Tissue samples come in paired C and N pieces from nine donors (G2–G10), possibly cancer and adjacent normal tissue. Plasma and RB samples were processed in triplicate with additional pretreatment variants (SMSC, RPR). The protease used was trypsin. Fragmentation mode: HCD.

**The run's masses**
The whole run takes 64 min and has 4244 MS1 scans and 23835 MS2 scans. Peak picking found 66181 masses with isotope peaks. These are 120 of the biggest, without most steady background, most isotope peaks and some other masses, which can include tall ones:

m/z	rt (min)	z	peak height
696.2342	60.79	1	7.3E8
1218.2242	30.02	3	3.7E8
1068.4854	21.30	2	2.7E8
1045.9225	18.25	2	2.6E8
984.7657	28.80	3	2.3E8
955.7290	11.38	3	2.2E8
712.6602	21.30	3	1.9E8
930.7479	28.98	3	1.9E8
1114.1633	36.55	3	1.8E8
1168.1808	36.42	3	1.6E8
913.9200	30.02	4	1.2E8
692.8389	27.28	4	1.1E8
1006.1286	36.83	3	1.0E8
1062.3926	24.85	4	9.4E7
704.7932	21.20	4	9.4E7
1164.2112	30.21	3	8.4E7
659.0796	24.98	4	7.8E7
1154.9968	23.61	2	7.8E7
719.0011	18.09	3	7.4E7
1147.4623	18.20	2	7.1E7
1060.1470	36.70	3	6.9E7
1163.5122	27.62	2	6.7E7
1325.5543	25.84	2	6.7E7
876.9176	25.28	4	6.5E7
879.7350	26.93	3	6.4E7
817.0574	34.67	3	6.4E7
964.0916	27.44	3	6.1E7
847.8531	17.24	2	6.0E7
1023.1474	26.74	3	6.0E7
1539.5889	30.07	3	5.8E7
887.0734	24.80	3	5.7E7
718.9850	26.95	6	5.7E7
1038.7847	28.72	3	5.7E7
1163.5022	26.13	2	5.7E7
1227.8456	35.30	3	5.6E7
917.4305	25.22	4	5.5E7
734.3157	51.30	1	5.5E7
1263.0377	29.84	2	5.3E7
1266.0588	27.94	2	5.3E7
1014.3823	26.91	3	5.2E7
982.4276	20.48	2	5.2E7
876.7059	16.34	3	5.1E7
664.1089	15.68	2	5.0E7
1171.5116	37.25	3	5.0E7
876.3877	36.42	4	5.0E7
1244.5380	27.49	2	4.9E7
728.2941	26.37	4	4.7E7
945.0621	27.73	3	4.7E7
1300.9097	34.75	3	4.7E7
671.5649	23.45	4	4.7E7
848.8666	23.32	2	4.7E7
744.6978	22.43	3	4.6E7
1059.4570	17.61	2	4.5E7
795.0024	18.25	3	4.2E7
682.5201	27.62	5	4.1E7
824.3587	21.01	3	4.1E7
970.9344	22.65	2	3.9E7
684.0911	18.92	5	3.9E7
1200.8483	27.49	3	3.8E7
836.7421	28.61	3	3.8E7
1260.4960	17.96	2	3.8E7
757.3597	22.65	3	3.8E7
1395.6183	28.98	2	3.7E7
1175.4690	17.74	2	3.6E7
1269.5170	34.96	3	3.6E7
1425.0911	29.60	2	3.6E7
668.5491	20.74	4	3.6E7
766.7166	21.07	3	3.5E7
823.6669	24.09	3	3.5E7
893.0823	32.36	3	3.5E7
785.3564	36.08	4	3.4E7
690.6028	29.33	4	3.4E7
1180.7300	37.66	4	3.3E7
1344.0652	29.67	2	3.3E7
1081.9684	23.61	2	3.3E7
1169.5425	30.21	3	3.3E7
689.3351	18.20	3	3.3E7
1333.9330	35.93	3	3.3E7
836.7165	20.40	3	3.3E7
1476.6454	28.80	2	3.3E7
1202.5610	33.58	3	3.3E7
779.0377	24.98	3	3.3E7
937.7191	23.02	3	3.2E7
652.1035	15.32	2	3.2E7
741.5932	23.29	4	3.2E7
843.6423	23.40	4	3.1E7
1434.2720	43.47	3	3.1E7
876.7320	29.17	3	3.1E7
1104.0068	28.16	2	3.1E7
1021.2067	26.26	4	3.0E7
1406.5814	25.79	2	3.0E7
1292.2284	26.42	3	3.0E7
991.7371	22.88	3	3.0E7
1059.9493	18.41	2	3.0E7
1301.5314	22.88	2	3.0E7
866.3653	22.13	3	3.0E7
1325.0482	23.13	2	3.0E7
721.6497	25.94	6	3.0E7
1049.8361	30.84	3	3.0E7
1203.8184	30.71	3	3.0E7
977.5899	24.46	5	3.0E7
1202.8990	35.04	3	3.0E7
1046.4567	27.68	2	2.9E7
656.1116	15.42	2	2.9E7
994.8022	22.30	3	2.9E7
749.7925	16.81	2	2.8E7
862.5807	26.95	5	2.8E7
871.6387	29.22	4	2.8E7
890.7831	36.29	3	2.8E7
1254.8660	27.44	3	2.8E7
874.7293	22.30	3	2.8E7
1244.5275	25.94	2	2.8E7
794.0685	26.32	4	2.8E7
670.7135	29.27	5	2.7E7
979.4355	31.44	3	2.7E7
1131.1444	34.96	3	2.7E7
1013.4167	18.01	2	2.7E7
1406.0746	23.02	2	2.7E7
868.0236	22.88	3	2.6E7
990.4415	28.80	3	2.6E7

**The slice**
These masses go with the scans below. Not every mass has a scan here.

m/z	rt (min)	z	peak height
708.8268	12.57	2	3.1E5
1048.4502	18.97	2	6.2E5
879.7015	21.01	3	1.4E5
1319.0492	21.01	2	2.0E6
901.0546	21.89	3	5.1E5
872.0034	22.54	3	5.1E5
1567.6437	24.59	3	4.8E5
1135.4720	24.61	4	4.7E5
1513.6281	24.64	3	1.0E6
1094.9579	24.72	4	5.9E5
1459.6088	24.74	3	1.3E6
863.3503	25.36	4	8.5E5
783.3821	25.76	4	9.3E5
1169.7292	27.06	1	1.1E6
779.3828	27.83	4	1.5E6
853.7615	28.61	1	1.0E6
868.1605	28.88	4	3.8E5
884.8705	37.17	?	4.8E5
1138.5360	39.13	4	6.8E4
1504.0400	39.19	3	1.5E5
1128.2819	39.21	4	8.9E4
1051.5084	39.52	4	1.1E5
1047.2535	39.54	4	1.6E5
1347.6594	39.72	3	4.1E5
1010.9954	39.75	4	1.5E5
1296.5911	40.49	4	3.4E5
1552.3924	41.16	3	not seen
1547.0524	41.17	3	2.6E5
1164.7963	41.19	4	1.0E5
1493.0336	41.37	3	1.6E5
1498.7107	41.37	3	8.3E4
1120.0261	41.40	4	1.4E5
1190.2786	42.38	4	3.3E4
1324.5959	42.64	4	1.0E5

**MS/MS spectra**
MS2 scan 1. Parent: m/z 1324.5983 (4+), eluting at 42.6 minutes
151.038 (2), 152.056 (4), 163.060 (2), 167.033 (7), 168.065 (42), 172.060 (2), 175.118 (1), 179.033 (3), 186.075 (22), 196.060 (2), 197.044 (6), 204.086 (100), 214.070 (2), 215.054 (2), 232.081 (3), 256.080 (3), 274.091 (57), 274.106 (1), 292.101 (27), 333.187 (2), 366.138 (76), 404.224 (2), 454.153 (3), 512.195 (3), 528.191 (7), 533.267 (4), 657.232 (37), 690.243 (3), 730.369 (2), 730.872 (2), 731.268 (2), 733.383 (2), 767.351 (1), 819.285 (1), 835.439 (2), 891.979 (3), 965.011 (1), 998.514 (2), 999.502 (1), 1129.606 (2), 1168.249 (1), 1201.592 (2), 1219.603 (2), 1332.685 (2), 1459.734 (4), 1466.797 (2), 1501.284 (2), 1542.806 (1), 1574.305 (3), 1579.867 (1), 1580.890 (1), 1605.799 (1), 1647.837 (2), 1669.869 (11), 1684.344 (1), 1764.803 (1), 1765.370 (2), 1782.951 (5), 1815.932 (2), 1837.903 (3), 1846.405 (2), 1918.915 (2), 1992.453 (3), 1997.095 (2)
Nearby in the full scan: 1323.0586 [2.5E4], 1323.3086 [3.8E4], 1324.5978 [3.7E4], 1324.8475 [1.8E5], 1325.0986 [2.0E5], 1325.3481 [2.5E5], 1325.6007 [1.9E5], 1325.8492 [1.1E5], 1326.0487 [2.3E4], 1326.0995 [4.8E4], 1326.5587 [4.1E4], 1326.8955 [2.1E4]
Best hit: EANLTSSVTILPLPLQNATVEAGTR plus an N-glycan near 2700 Da; its composition is open
Confidence: very likely
Labelled peaks: 175.118 y1; 333.187 y3; 404.224 y4; 533.267 y5; 733.383 y7; 1466.797 y14; 1579.867 y15; 1129.606 b11; 998.514 b10-18; 999.502 b10-17; 168.065 ox HexNAc-2H2O; 186.075 ox HexNAc-H2O; 204.086 ox HexNAc; 274.091 ox NeuAc-H2O; 292.101 ox NeuAc; 366.138 ox HexHexNAc; 512.195 ox HexHexNAcFuc; 528.191 ox Hex2HexNAc; 657.232 ox HexHexNAcNeuAc; 1501.284 Y2^2; 1574.305 Y2+Fuc^2

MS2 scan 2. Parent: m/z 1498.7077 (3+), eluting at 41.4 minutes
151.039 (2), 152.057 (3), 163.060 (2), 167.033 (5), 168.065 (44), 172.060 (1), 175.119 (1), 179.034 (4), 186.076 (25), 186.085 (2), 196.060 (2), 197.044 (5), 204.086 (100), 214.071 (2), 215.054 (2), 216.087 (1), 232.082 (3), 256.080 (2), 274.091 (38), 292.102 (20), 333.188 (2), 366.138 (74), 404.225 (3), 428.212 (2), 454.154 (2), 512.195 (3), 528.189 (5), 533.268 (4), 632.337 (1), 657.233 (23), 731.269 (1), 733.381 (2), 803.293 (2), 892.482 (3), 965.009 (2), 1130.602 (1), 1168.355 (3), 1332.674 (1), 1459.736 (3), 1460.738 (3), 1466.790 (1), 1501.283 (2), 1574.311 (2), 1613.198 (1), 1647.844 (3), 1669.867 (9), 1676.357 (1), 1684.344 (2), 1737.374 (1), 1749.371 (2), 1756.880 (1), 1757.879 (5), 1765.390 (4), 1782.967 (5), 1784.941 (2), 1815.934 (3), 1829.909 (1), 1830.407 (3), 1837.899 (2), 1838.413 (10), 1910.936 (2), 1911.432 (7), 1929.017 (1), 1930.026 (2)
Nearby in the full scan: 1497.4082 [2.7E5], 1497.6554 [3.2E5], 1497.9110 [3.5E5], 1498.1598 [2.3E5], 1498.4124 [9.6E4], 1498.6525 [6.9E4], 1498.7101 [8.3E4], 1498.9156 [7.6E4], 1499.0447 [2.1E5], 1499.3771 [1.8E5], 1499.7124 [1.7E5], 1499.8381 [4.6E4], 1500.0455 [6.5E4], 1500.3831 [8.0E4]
Best hit: no peptide assigned

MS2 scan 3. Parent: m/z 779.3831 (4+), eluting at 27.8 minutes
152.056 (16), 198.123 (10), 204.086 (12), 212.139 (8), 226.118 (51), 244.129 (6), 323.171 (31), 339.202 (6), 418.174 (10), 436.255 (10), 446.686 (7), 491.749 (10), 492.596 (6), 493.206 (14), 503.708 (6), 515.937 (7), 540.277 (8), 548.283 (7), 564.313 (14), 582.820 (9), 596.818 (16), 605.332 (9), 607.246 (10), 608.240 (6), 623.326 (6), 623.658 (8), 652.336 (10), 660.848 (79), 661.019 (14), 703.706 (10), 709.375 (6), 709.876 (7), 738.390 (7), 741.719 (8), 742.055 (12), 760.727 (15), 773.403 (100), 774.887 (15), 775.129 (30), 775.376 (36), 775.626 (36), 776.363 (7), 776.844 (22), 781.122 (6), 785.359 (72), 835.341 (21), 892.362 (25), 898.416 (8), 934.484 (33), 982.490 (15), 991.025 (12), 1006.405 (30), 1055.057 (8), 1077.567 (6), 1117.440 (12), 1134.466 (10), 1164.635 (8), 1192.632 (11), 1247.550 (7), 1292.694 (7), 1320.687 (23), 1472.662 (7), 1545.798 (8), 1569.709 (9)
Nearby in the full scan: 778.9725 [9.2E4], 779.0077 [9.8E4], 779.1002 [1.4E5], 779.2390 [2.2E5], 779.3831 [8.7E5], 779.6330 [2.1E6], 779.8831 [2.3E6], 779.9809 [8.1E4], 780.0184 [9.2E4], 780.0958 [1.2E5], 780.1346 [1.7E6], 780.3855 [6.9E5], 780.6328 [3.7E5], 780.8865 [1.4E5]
Best hit: DKVERPEAGPLQPQPPQIQNGPMNGC(+57.02)EK
Confidence: near certain
Labelled peaks: 493.206 y4; 607.246 y5; 835.341 y7; 418.174 y7^2; 892.362 y8; 446.686 y8^2; 1006.405 y9; 503.708 y9^2; 1134.466 y10; 1247.550 y11; 1472.662 y13; 1569.709 y14; 785.359 y14^2; 244.129 b2; 982.490 b9; 491.749 b9^2; 540.277 b10^2; 1192.632 b11; 596.818 b11^2; 1320.687 b12; 660.848 b12^2; 709.375 b13^2; 1545.798 b14; 773.403 b14^2; 515.937 b14^3; 548.283 b15^3; 934.484 b17^2; 623.326 b17^3; 991.025 b18^2; 661.019 b18^3; 1055.057 b19^2; 703.706 b19^3; 741.719 b20^3; 760.727 b21^3; 1117.440 y10-17; 776.844 y14-17^2; 226.118 b2-18; 652.336 b12-17^2; 1164.635 a11; 1292.694 a12; 775.129 parent-17^4; 323.171 int PQP; 339.202 int PLQ; 436.255 int PLQP; 564.313 int PLQPQ; 623.658 b17^3 M+1; 709.876 b13^2 M+1; 742.055 b20^3 M+1; 775.376 parent-17^4 M+1; 775.626 parent-17^4 M+2

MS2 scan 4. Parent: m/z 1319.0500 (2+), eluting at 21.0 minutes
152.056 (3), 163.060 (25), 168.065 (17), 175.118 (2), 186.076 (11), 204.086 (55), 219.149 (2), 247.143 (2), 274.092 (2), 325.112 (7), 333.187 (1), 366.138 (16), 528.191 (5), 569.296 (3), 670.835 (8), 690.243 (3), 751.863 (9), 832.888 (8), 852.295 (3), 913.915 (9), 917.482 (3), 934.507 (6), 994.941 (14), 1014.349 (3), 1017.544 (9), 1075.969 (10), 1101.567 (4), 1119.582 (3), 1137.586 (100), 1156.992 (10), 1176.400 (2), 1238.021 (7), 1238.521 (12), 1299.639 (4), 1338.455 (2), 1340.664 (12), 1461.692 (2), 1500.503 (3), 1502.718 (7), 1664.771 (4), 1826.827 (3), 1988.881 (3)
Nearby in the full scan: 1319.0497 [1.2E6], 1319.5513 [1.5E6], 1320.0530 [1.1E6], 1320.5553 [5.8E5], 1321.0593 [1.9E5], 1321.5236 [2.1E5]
Best hit: FVLQN(+1702.58)ASR
Confidence: very likely
Labelled peaks: 175.118 y1; 333.187 y3; 247.143 b2; 219.149 a2; 168.065 ox HexNAc-2H2O; 186.076 ox HexNAc-H2O; 204.086 ox HexNAc; 366.138 ox HexHexNAc; 528.191 ox Hex2HexNAc; 569.296 Y1^2; 670.835 Y2^2; 751.863 Y3^2; 832.888 Y4^2; 913.915 Y5^2; 934.507 Y0; 1137.586 Y1; 1340.664 Y2; 1502.718 Y3; 1664.771 Y4; 1826.827 Y5

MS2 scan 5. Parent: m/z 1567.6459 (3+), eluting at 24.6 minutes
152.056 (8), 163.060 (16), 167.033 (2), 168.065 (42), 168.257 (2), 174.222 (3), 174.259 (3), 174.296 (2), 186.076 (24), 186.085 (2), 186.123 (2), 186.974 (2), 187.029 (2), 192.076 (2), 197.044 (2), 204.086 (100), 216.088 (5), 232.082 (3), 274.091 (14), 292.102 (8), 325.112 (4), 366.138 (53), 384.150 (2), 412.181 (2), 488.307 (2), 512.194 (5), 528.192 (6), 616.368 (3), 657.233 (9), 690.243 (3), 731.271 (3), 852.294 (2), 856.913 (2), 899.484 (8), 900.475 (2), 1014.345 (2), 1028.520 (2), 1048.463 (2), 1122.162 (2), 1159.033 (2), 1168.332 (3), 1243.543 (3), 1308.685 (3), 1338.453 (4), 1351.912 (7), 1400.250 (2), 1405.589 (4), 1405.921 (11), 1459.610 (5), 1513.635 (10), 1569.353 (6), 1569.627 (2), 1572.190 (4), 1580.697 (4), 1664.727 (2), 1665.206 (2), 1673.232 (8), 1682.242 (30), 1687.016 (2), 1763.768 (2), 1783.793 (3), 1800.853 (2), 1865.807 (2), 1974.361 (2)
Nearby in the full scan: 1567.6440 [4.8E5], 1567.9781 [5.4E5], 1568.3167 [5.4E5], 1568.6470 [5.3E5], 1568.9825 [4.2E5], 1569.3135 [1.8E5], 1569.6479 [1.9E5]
Best hit: not identified

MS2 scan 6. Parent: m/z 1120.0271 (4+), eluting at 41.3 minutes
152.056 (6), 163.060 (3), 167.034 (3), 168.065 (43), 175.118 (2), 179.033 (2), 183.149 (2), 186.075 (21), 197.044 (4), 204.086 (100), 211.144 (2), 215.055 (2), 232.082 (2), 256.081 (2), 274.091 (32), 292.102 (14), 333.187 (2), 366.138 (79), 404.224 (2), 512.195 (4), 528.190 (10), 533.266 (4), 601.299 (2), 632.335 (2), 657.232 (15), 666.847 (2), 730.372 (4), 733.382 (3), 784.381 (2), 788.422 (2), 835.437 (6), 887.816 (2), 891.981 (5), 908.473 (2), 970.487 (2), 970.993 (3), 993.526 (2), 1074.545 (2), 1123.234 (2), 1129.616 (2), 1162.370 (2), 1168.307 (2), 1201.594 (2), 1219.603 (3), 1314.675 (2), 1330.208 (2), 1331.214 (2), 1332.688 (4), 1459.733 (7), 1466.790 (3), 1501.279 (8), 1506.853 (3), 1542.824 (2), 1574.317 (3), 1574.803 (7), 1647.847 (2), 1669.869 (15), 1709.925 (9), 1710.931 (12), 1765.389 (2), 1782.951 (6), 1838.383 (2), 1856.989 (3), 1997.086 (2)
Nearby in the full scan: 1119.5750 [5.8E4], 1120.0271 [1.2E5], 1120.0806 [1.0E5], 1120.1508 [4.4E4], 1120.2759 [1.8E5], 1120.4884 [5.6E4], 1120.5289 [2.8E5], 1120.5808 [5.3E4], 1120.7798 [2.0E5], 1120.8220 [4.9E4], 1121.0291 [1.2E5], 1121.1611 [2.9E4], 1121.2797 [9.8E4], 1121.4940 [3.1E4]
Best hit: EANLTSSVTILPLPLQNATVEAGTR carrying about 1882 Da of N-glycan of unsettled composition
Confidence: very likely
Labelled peaks: 175.118 y1; 333.187 y3; 404.224 y4; 533.266 y5; 632.335 y6; 733.382 y7; 1466.790 y14; 1129.616 b11; 784.381 b8-18; 168.065 ox HexNAc-2H2O; 186.075 ox HexNAc-H2O; 204.086 ox HexNAc; 274.091 ox NeuAc-H2O; 292.102 ox NeuAc; 366.138 ox HexHexNAc; 512.195 ox HexHexNAcFuc; 528.190 ox Hex2HexNAc; 657.232 ox HexHexNAcNeuAc; 1501.279 Y2^2; 1574.317 Y2+Fuc^2; 183.149 int LP-28; 211.144 int LP

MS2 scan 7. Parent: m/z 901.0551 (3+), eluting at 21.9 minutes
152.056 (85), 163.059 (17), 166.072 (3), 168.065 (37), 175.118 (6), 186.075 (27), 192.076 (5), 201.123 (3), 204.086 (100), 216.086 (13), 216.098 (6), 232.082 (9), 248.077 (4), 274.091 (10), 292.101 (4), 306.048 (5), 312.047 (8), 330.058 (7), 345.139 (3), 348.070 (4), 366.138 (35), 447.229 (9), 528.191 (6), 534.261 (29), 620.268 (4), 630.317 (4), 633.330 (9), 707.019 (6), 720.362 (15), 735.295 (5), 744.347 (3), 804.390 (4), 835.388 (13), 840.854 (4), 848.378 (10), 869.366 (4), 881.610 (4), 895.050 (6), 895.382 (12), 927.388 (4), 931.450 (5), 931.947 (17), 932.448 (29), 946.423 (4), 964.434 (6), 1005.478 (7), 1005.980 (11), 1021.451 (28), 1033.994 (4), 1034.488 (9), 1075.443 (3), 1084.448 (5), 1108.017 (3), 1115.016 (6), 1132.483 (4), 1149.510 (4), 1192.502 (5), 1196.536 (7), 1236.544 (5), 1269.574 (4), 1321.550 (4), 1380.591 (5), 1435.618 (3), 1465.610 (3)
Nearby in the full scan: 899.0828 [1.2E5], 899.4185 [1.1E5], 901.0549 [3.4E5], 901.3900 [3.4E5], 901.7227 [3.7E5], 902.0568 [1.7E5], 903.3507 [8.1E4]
Best hit: SKGTMDDISQEEGSSQGEDSVSGSQR
Confidence: near certain
Labelled peaks: 175.118 y1; 447.229 y4; 534.261 y5; 633.330 y6; 720.362 y7; 835.388 y8; 964.434 y9; 1021.451 y10; 1149.510 y11; 1236.544 y12; 1380.591 y14; 927.388 y18^2; 620.268 b6; 735.295 b7; 848.378 b8; 1192.502 b11; 1321.550 b12; 1465.610 b14; 840.854 b16^2; 869.366 b17^2; 1084.448 b21^2; 946.423 y9-18; 1132.483 y11-17; 1075.443 b21-18^2; 895.050 parent-18^3; 895.382 parent-17^3; 345.139 int SQE

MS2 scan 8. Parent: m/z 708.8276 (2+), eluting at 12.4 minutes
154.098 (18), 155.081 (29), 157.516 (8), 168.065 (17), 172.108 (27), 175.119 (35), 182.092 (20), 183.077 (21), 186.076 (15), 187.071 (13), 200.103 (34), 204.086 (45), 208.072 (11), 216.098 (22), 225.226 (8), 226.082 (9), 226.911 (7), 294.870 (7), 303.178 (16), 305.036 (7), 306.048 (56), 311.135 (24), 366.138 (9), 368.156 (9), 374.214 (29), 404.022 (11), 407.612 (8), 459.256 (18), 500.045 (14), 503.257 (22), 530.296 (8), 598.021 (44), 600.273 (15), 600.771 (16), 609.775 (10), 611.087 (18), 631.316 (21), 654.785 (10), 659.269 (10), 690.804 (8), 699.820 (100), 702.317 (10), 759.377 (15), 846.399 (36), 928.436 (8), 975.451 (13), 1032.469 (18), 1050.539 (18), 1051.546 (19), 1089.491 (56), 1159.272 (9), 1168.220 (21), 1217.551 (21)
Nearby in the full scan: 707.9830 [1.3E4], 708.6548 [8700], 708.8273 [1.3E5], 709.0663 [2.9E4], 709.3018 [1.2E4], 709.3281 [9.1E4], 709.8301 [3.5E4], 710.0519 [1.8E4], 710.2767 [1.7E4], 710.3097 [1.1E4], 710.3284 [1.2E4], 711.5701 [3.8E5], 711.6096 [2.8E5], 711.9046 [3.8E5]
Best hit: QAQGGESQQEAQR
Confidence: near certain
Labelled peaks: 175.119 y1; 303.178 y2; 374.214 y3; 503.257 y4; 631.316 y5; 759.377 y6; 846.399 y7; 975.451 y8; 1032.469 y9; 1089.491 y10; 1217.551 y11; 200.103 b2; 600.273 y11-18^2; 600.771 y11-17^2; 182.092 b2-18; 183.077 b2-17; 311.135 b3-17; 368.156 b4-17; 172.108 a2; 699.820 parent-18^2; 187.071 int GE; 216.098 int SQ

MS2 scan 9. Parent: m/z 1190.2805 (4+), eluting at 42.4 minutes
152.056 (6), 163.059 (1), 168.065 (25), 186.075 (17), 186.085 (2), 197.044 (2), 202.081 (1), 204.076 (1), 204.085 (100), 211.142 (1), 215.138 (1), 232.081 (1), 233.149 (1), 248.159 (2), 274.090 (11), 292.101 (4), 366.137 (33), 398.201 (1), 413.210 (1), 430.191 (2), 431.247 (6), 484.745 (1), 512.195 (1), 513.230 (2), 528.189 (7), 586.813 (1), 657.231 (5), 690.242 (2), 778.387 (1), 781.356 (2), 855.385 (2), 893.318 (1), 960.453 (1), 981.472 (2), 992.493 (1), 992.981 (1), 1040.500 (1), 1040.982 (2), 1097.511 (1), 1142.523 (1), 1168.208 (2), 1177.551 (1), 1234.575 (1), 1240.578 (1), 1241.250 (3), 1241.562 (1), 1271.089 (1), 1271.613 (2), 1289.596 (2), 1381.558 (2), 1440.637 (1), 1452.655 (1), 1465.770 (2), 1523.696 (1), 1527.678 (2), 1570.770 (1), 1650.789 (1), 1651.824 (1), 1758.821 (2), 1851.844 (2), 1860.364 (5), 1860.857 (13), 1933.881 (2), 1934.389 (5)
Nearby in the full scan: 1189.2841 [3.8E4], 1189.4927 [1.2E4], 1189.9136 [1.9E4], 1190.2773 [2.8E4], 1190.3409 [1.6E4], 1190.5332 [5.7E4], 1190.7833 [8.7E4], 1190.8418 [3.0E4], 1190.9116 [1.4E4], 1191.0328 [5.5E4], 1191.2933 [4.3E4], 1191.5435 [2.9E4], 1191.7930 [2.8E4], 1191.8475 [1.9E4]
Best hit: SNLDPSNVDSLFYAAQASQALSGC(+57.02)EISISNETK with an N-glycan of about 1241 Da, composition not settled
Confidence: very likely
Labelled peaks: 248.159 y2; 778.387 y7; 202.081 b2; 430.191 b4; 1142.523 b11; 1289.596 b12; 1452.655 b13; 1523.696 b14; 168.065 ox HexNAc-2H2O; 186.075 ox HexNAc-H2O; 204.085 ox HexNAc; 366.137 ox HexHexNAc; 512.195 ox HexHexNAcFuc; 528.189 ox Hex2HexNAc; 1240.578 Y1^3; 1758.821 Y0^2; 1860.364 Y1^2; 398.201 int PSNV; 513.230 int PSNVD; 1860.857 Y1^2 M+1

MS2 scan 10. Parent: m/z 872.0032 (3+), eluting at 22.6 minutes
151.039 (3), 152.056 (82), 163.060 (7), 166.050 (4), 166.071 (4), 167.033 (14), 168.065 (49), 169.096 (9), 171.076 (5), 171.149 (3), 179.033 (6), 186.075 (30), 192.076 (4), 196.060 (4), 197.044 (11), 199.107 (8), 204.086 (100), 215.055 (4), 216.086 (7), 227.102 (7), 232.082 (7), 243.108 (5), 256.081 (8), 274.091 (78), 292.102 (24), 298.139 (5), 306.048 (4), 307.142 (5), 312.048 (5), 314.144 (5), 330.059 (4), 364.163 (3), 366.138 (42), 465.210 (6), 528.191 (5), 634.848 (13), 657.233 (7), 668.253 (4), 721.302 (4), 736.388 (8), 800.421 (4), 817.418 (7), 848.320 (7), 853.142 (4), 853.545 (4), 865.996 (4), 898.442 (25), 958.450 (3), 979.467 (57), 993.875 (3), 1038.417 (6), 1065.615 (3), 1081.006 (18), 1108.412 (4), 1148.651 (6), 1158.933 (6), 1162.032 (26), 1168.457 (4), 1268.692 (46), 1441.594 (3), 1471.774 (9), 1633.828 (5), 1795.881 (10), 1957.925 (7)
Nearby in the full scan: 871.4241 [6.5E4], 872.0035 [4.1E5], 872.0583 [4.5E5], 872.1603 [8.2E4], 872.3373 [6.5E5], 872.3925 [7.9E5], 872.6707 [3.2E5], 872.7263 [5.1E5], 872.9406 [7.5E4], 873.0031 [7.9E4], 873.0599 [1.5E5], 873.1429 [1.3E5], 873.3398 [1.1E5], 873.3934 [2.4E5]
Best hit: APETDDSFSDVDC(+57.02)HSNQEDTGC(+57.02)K
Confidence: very likely
Labelled peaks: 307.142 y2; 364.163 y3; 465.210 y4; 1038.417 y9; 668.253 y11^2; 1108.412 y19^2; 1158.933 y20^2; 848.320 y22^3; 169.096 b2; 298.139 b3; 865.996 parent-18^3

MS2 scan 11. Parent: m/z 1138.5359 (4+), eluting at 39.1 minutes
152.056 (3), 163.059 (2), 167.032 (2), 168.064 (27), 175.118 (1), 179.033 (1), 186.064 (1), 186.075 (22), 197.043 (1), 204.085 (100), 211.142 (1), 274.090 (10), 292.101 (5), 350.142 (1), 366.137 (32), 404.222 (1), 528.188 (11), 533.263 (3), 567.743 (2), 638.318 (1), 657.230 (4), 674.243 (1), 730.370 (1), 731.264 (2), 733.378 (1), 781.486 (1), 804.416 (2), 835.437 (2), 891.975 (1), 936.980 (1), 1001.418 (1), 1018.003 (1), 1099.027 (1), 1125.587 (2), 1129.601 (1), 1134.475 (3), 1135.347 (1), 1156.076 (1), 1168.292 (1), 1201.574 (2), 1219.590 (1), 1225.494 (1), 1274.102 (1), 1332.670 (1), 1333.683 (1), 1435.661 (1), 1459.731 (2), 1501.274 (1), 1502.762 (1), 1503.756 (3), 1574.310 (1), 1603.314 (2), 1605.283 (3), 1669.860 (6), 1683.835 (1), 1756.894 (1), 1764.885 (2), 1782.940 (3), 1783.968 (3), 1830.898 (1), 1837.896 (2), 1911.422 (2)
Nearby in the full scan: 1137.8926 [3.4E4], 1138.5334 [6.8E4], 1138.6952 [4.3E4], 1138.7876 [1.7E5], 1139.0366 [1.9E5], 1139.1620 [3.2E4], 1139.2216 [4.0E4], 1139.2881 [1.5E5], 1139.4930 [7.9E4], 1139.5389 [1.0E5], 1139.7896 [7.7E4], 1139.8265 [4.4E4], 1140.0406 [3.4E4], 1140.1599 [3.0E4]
Best hit: unidentified

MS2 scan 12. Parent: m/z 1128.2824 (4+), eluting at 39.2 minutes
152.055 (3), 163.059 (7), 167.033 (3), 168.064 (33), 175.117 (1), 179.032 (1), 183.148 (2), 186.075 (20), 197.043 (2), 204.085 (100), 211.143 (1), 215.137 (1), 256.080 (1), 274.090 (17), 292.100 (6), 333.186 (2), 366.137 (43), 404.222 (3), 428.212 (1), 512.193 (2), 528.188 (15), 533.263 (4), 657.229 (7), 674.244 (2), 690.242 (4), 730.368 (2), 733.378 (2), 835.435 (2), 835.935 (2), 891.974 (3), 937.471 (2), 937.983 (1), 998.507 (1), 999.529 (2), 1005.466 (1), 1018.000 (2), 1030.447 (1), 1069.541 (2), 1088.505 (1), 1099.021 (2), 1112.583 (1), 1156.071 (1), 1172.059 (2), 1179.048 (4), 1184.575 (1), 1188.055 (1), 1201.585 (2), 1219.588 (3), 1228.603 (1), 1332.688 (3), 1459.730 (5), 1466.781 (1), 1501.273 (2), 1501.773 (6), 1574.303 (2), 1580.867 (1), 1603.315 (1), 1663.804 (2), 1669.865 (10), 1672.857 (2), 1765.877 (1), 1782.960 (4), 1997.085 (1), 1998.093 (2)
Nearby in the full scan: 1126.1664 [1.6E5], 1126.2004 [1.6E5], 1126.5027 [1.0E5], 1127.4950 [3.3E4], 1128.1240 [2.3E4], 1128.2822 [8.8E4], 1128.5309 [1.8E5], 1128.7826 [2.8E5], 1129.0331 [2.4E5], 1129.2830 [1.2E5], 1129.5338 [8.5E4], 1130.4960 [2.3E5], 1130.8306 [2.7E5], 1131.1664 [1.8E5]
Best hit: EANLTSSVTILPLPLQNATVEAGTR plus an N-glycan near 1915 Da; its composition is open
Confidence: very likely
Labelled peaks: 175.117 y1; 333.186 y3; 404.222 y4; 533.263 y5; 733.378 y7; 1466.781 y14; 428.212 b4; 998.507 b10-18; 1112.583 b11-17; 168.064 ox HexNAc-2H2O; 186.075 ox HexNAc-H2O; 204.085 ox HexNAc; 366.137 ox HexHexNAc; 512.193 ox HexHexNAcFuc; 528.188 ox Hex2HexNAc; 1501.273 Y2^2; 1574.303 Y2+Fuc^2; 183.148 int LP-28; 211.143 int LP; 215.137 int LT; 1501.773 Y2^2 M+1

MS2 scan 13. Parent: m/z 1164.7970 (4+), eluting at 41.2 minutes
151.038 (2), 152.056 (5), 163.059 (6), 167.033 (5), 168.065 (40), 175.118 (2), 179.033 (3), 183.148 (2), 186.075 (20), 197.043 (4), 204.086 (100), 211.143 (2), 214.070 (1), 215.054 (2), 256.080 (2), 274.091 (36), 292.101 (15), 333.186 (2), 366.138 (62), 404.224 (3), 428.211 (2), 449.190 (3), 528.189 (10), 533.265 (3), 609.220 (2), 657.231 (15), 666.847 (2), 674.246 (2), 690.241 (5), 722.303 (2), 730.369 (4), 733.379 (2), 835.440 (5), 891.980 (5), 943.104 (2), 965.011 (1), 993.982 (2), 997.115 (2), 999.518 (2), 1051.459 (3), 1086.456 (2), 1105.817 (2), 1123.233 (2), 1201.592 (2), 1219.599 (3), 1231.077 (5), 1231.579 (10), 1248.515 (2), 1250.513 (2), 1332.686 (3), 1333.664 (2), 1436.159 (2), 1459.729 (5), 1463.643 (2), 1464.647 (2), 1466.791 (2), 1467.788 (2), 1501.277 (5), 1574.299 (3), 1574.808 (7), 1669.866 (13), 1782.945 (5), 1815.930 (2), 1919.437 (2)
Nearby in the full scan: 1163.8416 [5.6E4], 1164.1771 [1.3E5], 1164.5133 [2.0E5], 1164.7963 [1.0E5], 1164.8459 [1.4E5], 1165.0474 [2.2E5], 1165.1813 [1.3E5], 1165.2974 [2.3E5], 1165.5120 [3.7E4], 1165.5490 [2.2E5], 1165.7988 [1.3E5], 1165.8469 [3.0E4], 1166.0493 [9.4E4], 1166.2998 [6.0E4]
Best hit: none found

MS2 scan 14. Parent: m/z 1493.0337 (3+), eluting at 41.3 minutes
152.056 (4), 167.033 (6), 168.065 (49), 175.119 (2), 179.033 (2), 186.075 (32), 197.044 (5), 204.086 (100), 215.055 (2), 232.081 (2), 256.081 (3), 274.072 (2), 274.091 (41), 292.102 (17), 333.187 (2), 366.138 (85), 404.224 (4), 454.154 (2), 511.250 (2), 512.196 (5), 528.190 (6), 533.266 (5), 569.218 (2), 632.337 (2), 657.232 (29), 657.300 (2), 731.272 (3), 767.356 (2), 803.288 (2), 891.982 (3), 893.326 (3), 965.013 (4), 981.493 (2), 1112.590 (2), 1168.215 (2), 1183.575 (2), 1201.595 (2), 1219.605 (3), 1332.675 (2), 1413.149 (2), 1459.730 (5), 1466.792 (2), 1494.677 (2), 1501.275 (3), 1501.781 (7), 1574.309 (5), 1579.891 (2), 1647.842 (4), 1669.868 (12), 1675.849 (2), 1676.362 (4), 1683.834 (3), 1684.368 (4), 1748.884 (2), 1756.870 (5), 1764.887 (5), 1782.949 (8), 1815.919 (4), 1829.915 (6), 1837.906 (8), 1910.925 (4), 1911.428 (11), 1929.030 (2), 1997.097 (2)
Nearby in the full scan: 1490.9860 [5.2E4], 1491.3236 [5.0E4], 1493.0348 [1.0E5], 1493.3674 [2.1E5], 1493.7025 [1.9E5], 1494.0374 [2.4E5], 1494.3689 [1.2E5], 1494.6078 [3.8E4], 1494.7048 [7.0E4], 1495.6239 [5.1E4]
Best hit: EANLTSSVTILPLPLQNATVEAGTR plus an N-glycan near 1882 Da; its composition is open
Confidence: very likely
Labelled peaks: 175.119 y1; 333.187 y3; 404.224 y4; 533.266 y5; 632.337 y6; 1466.792 y14; 511.250 b5-18; 1112.590 b11-17; 168.065 ox HexNAc-2H2O; 186.075 ox HexNAc-H2O; 204.086 ox HexNAc; 274.091 ox NeuAc-H2O; 292.102 ox NeuAc; 366.138 ox HexHexNAc; 512.196 ox HexHexNAcFuc; 528.190 ox Hex2HexNAc; 657.232 ox HexHexNAcNeuAc; 1501.275 Y2^2; 1574.309 Y2+Fuc^2; 1501.781 Y2^2 M+1

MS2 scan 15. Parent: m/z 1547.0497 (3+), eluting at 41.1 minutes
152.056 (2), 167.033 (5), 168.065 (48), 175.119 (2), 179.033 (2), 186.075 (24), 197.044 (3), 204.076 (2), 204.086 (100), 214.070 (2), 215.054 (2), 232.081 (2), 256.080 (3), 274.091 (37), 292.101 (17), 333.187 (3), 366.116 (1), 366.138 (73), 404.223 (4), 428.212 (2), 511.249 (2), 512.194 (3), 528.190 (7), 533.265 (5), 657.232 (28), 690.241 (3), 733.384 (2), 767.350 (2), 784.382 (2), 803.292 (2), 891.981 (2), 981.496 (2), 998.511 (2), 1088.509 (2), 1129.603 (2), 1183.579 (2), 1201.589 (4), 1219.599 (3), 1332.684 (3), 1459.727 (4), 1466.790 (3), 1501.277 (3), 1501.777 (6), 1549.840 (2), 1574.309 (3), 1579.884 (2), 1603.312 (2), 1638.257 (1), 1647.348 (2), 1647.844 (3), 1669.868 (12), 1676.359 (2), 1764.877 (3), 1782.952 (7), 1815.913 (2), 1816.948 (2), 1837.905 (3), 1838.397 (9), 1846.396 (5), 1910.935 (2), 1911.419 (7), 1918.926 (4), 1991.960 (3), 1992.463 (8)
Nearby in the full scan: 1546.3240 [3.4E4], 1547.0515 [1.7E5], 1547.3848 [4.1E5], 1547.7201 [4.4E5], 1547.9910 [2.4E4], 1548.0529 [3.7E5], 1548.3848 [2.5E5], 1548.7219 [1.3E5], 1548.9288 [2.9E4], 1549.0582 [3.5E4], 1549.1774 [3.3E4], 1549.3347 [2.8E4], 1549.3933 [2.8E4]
Best hit: EANLTSSVTILPLPLQNATVEAGTR, glycosylated (about 2044 Da of glycan, composition uncertain)
Confidence: very likely
Labelled peaks: 175.119 y1; 333.187 y3; 404.223 y4; 533.265 y5; 733.384 y7; 1466.790 y14; 1579.884 y15; 428.212 b4; 1129.603 b11; 511.249 b5-18; 784.382 b8-18; 998.511 b10-18; 168.065 ox HexNAc-2H2O; 186.075 ox HexNAc-H2O; 204.086 ox HexNAc; 274.091 ox NeuAc-H2O; 292.101 ox NeuAc; 366.138 ox HexHexNAc; 512.194 ox HexHexNAcFuc; 528.190 ox Hex2HexNAc; 657.232 ox HexHexNAcNeuAc; 1501.277 Y2^2; 1574.309 Y2+Fuc^2; 1501.777 Y2^2 M+1

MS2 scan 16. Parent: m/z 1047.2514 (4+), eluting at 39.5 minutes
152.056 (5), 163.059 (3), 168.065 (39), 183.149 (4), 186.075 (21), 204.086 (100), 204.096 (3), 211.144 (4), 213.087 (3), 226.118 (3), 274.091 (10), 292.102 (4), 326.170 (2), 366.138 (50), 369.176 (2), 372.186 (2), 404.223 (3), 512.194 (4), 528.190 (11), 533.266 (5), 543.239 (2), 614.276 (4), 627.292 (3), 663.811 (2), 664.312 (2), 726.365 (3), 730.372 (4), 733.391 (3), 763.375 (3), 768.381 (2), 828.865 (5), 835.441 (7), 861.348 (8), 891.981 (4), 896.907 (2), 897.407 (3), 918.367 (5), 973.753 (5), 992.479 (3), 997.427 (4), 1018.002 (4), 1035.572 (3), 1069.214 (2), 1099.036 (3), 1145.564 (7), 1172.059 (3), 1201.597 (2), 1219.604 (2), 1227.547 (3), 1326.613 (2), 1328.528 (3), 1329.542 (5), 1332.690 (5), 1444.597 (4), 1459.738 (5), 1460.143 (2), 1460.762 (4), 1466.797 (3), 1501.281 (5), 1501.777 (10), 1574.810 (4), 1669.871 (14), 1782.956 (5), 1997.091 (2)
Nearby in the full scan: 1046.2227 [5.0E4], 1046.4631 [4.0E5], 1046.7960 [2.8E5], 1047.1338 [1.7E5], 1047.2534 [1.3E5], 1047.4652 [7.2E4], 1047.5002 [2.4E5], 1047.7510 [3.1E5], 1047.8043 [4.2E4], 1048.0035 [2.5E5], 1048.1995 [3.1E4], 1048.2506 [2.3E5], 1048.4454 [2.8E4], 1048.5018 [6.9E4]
Best hit: no reliable match

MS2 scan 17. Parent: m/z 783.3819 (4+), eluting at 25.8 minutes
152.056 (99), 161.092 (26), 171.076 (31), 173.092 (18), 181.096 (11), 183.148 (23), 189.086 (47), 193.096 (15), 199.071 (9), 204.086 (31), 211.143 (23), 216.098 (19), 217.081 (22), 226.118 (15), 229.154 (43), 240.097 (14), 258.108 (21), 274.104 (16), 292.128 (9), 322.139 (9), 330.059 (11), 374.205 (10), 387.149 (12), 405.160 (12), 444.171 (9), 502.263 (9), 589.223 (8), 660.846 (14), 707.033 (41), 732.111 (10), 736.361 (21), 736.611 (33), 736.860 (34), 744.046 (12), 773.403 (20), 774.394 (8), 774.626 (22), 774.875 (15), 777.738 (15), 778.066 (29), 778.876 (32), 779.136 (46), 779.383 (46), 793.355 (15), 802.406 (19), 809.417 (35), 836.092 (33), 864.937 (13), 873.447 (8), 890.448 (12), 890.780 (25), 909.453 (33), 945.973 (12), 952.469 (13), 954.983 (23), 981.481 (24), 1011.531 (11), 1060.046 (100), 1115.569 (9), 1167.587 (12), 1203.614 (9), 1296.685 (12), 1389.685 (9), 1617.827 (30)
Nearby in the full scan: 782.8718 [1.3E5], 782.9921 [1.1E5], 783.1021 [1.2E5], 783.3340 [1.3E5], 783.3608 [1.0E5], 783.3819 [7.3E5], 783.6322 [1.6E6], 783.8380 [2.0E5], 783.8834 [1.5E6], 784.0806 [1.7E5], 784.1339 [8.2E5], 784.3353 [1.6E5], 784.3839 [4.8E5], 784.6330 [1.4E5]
Compared with scan 3, the neutral mass is about 16.00 Da heavier. The peaks in common include that scan's b12^2 and b14^2. Shifted by that mass, divided by the ion's charge: that scan's y14^2 to 793.355.
Best hit: DKVERPEAGPLQPQPPQIQNGPM(+15.99)NGC(+57.02)EK
Confidence: toss-up
Labelled peaks: 793.355 y14^2; 660.846 b12^2; 773.403 b14^2; 952.469 b26^3; 226.118 b2-18; 778.876 parent-18^4; 779.136 parent-17^4; 779.383 parent-17^4 M+1

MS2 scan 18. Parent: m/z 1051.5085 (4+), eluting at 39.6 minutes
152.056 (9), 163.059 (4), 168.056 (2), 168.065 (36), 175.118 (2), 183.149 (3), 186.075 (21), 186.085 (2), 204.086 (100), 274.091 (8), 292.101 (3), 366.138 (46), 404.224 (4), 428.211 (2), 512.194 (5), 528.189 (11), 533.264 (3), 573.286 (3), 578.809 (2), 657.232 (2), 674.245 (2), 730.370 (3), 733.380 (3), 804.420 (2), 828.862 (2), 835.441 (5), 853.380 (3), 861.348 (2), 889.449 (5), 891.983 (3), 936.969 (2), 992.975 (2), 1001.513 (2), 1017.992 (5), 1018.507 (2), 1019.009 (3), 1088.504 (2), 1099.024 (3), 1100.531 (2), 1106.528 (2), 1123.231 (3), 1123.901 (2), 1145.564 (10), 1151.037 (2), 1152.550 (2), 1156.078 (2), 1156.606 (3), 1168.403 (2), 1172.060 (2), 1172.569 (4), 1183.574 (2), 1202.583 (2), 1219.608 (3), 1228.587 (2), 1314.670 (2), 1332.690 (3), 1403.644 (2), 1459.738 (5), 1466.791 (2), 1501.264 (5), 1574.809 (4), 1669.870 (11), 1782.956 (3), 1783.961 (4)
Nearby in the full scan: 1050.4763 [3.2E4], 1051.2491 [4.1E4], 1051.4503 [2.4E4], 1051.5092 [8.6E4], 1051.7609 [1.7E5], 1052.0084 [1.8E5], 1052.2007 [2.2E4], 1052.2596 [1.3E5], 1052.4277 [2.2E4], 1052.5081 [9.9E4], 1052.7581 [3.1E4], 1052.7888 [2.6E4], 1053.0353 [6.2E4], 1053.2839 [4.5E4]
Best hit: no confident match

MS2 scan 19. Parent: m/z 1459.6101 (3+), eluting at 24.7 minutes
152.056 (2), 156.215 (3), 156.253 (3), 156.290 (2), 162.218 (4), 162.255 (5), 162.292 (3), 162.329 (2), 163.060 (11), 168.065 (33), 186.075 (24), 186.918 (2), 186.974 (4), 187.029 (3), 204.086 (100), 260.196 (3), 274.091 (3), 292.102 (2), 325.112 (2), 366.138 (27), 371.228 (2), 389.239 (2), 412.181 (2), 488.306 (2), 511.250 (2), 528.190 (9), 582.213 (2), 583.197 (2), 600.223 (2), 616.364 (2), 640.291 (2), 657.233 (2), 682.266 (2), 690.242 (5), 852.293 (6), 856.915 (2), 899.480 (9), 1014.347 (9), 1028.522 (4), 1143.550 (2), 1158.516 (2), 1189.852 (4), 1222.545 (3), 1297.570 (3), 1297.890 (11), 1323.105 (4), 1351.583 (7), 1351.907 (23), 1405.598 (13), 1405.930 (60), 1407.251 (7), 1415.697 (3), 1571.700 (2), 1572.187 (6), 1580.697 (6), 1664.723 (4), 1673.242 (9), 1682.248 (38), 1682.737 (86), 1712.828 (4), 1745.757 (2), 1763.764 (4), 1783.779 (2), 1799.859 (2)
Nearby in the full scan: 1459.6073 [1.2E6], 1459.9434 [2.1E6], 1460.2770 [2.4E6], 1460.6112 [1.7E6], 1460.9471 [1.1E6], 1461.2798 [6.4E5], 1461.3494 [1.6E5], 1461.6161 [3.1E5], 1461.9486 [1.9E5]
Best hit: ENGTDTVQEEEESPAEGSKDEPGEQVELK carrying about 1216 Da of N-glycan of unsettled composition
Confidence: very likely
Labelled peaks: 260.196 y2; 389.239 y3; 488.306 y4; 616.364 y5; 899.480 y8; 1028.522 y9; 1143.550 y10; 1415.697 y13; 1712.828 y16; 856.915 y16^2; 1799.859 y17; 1158.516 y21^2; 1222.545 y22^2; 371.228 y3-18; 600.223 b6-18; 168.065 ox HexNAc-2H2O; 186.075 ox HexNAc-H2O; 204.086 ox HexNAc; 366.138 ox HexHexNAc; 528.190 ox Hex2HexNAc; 1580.697 Y0^2; 1682.248 Y1^2; 1783.779 Y2^2; 412.181 int PGEQ; 511.250 int PGEQV; 640.291 int PGEQVE; 1682.737 Y1^2 M+1

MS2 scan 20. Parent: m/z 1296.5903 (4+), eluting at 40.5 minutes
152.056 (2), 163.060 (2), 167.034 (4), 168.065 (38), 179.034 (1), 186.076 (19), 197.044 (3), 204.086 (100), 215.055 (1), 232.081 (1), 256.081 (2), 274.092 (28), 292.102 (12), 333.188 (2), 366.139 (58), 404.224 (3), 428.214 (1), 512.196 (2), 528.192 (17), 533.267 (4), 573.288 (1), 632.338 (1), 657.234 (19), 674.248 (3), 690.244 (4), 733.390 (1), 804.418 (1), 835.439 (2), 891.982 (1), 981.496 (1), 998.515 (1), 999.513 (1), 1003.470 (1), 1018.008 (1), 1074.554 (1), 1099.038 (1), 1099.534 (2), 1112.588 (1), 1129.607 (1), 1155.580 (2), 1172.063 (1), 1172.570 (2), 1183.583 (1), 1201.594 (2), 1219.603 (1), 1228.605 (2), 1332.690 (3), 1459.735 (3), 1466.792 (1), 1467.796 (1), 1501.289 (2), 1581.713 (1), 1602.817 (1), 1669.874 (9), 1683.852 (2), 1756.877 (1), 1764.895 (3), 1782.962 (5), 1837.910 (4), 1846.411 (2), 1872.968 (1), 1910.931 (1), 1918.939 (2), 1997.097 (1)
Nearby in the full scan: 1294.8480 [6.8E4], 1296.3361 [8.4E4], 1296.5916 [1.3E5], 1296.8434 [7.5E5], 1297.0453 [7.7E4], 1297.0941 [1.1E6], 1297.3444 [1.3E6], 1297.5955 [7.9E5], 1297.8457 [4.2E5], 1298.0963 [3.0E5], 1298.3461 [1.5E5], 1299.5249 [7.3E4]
Best hit: unidentified

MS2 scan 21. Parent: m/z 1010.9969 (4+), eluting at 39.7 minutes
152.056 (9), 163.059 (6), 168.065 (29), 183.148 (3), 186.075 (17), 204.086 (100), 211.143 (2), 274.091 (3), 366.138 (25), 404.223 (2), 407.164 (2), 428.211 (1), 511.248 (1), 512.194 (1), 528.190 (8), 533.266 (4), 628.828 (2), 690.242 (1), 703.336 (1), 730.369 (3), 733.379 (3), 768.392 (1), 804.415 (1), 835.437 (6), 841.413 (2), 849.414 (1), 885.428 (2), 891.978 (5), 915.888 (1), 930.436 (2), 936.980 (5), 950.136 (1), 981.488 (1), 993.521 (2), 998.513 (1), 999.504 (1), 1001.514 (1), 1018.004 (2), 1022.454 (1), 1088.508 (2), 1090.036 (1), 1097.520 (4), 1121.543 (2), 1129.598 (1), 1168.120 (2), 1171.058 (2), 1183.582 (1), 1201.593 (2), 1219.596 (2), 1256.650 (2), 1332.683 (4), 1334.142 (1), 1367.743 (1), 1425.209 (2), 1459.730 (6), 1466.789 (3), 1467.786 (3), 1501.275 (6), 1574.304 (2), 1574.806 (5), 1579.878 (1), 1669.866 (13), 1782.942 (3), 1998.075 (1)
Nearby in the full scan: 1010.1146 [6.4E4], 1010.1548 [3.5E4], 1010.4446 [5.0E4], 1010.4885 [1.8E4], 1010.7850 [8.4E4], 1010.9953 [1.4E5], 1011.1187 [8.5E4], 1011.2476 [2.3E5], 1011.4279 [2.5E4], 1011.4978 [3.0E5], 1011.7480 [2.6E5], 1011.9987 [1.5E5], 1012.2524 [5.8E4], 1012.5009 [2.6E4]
Best hit: EANLTSSVTILPLPLQNATVEAGTR plus an N-glycan near 1445 Da; its composition is open, taking the precursor as the M+1 isotope peak
Confidence: very likely
Labelled peaks: 404.223 y4; 533.266 y5; 733.379 y7; 804.415 y8; 1256.650 y12; 628.828 y12^2; 1466.789 y14; 1579.878 y15; 428.211 b4; 1129.598 b11; 511.248 b5-18; 885.428 b9-18; 998.513 b10-18; 999.504 b10-17; 168.065 ox HexNAc-2H2O; 186.075 ox HexNAc-H2O; 204.086 ox HexNAc; 366.138 ox HexHexNAc; 512.194 ox HexHexNAcFuc; 528.190 ox Hex2HexNAc; 1501.275 Y2^2; 1574.304 Y2+Fuc^2; 183.148 int LP-28; 211.143 int LP; 1467.786 y14 M+1; 1574.806 Y2+Fuc^2 M+1

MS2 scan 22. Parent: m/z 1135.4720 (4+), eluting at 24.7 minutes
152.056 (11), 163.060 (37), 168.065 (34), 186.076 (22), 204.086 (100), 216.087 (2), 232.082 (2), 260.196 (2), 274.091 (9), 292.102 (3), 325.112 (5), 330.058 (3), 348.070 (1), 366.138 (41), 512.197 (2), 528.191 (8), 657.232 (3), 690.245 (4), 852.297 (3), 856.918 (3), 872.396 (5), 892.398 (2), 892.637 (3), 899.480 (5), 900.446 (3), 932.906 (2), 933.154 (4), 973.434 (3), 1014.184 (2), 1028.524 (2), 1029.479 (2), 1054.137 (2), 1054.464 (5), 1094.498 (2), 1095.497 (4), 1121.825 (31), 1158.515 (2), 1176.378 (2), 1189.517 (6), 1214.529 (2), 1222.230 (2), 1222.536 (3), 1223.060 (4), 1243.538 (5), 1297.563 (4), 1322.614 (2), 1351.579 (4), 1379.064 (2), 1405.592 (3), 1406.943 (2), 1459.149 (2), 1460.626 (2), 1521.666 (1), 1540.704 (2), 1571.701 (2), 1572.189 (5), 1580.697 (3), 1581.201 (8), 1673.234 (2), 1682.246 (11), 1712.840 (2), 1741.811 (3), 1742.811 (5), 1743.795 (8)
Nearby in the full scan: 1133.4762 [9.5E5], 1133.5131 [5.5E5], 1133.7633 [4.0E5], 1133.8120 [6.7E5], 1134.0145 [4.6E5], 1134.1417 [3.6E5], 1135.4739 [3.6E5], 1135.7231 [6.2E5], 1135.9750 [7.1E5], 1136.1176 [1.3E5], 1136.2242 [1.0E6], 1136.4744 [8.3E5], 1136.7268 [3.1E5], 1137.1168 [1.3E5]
Best hit: ENGTDTVQEEEESPAEGSKDEPGEQVELK, glycosylated (about 1378 Da of glycan, composition uncertain)
Confidence: very likely
Labelled peaks: 260.196 y2; 899.480 y8; 1028.524 y9; 1712.840 y16; 856.918 y16^2; 900.446 y17^2; 1029.479 y19^2; 1158.515 y21^2; 1222.536 y22^2; 1322.614 y24^2; 1459.149 y27^2; 168.065 ox HexNAc-2H2O; 186.076 ox HexNAc-H2O; 204.086 ox HexNAc; 366.138 ox HexHexNAc; 528.191 ox Hex2HexNAc; 892.398 Y2^4; 932.906 Y3^4; 973.434 Y4^4; 1054.137 Y0^3; 1121.825 Y1^3; 1189.517 Y2^3; 1243.538 Y3^3; 1297.563 Y4^3; 1351.579 Y5^3; 1580.697 Y0^2; 1682.246 Y1^2; 933.154 Y3^4 M+1; 1054.464 Y0^3 M+1; 1581.201 Y0^2 M+1

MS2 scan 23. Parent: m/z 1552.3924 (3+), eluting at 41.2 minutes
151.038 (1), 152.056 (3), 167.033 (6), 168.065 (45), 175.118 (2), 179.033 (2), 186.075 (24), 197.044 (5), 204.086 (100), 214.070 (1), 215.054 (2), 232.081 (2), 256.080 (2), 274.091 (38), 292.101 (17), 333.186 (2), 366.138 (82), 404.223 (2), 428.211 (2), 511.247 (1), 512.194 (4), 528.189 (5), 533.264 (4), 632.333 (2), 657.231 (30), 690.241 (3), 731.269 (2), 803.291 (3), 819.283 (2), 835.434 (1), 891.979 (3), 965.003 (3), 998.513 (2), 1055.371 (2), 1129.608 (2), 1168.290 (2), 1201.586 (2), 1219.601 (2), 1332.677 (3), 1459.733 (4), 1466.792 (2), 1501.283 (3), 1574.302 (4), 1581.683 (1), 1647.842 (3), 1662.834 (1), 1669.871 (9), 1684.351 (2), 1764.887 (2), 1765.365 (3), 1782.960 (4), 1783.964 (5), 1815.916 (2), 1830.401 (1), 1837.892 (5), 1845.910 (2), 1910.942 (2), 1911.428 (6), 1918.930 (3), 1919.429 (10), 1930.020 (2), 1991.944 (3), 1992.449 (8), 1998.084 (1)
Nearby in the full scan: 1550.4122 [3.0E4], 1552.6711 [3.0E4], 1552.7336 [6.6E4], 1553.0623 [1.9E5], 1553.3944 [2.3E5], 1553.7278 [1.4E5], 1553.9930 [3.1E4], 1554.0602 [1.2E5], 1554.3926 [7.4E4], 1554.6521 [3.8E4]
Best hit: EANLTSSVTILPLPLQNATVEAGTR + an N-glycan of composition HexNAc4Hex5Fuc1NeuAc1 (+2059.735 Da) (site open)
Confidence: very likely
Labelled peaks: 175.118 y1; 333.186 y3; 404.223 y4; 533.264 y5; 632.333 y6; 1466.792 y14; 428.211 b4; 1129.608 b11; 511.247 b5-18; 998.513 b10-18; 168.065 ox HexNAc-2H2O; 186.075 ox HexNAc-H2O; 204.086 ox HexNAc; 274.091 ox NeuAc-H2O; 292.101 ox NeuAc; 366.138 ox HexHexNAc; 512.194 ox HexHexNAcFuc; 528.189 ox Hex2HexNAc; 657.231 ox HexHexNAcNeuAc; 1501.283 Y2^2; 1574.302 Y2+Fuc^2

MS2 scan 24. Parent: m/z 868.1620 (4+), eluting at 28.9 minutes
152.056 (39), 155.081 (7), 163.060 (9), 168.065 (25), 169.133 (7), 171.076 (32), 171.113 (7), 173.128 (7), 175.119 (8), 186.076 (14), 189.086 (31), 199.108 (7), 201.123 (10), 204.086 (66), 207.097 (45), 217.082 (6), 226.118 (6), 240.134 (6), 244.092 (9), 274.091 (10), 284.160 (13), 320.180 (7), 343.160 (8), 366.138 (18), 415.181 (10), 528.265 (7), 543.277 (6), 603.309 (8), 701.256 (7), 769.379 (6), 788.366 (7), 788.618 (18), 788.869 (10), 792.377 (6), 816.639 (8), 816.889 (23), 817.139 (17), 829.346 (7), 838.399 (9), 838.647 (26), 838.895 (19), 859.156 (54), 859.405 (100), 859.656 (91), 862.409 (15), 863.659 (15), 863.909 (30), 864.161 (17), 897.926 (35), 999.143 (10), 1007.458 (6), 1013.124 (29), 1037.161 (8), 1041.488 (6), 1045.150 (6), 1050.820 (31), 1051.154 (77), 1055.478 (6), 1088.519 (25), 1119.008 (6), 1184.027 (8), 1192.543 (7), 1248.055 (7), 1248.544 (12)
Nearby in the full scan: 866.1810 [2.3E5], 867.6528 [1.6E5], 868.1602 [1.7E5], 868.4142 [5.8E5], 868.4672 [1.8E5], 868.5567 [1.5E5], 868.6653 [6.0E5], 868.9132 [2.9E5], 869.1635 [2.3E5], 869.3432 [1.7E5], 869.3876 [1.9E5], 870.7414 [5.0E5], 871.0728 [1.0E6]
Best hit: KSSSVNPVLEETHEGEAPGC(+57.02)EEQKPTSEILST
Confidence: very likely
Labelled peaks: 207.097 y2; 320.180 y3; 838.399 y15^2; 603.309 b6; 769.379 b14^2; 862.409 b16^2; 897.926 b17^2; 1184.027 b22^2; 1248.055 b23^2; 1013.124 b28^3; 1050.820 b29^3; 1088.519 b30^3; 189.086 y2-18; 199.108 b2-17; 863.659 parent-18^4; 863.909 parent-17^4; 226.118 int APG; 415.181 int PTSE; 528.265 int PTSEI; 701.256 int PGC(+57.02)EEQ; 864.161 parent-17^4 M+1; 1051.154 b29^3 M+1

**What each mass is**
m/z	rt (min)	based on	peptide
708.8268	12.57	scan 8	QAQGGESQQEAQR
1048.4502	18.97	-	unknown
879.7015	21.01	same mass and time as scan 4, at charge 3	FVLQN(+1702.58)ASR
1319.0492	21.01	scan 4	FVLQN(+1702.58)ASR
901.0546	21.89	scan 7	SKGTMDDISQEEGSSQGEDSVSGSQR
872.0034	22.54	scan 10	APETDDSFSDVDC(+57.02)HSNQEDTGC(+57.02)K
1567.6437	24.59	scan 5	unknown
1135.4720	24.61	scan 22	ENGTDTVQEEEESPAEGSKDEPGEQVELK carrying about 1378 Da of N-glycan of unsettled composition
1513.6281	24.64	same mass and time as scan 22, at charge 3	ENGTDTVQEEEESPAEGSKDEPGEQVELK with an N-glycan of about 1378 Da, composition not settled
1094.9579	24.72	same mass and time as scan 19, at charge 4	ENGTDTVQEEEESPAEGSKDEPGEQVELK plus an N-glycan near 1216 Da; its composition is open
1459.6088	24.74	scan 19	ENGTDTVQEEEESPAEGSKDEPGEQVELK with an N-glycan of about 1216 Da, composition not settled
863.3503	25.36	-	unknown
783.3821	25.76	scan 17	DKVERPEAGPLQPQPPQIQNGPM(+15.99)NGC(+57.02)EK (uncertain)
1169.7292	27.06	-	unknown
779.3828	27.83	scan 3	DKVERPEAGPLQPQPPQIQNGPMNGC(+57.02)EK
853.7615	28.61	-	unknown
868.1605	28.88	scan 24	KSSSVNPVLEETHEGEAPGC(+57.02)EEQKPTSEILST
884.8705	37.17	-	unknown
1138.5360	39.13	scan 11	unknown
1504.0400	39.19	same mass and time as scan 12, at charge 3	EANLTSSVTILPLPLQNATVEAGTR, glycosylated (about 1915 Da of glycan, composition uncertain)
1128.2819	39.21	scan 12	EANLTSSVTILPLPLQNATVEAGTR plus an N-glycan near 1915 Da; its composition is open
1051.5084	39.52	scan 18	unknown
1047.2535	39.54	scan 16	unknown
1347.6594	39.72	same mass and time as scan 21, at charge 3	EANLTSSVTILPLPLQNATVEAGTR, glycosylated (about 1445 Da of glycan, composition uncertain), taking the precursor as the M+1 isotope peak
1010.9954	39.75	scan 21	EANLTSSVTILPLPLQNATVEAGTR with an N-glycan of about 1445 Da, composition not settled, taking the precursor as the M+1 isotope peak
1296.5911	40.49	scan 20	unknown
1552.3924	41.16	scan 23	EANLTSSVTILPLPLQNATVEAGTR with an N-glycan of composition HexNAc4Hex5Fuc1NeuAc1 (+2059.735 Da); the site is not settled
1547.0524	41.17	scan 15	EANLTSSVTILPLPLQNATVEAGTR with an N-glycan of about 2044 Da, composition not settled
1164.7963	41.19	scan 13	unknown
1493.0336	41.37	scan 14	EANLTSSVTILPLPLQNATVEAGTR, glycosylated (about 1882 Da of glycan, composition uncertain)
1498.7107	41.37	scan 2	unknown
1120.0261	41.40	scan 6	EANLTSSVTILPLPLQNATVEAGTR, glycosylated (about 1882 Da of glycan, composition uncertain)
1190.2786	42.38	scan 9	SNLDPSNVDSLFYAAQASQALSGC(+57.02)EISISNETK carrying about 1241 Da of N-glycan of unsettled composition
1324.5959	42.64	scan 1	EANLTSSVTILPLPLQNATVEAGTR with an N-glycan of about 2700 Da, composition not settled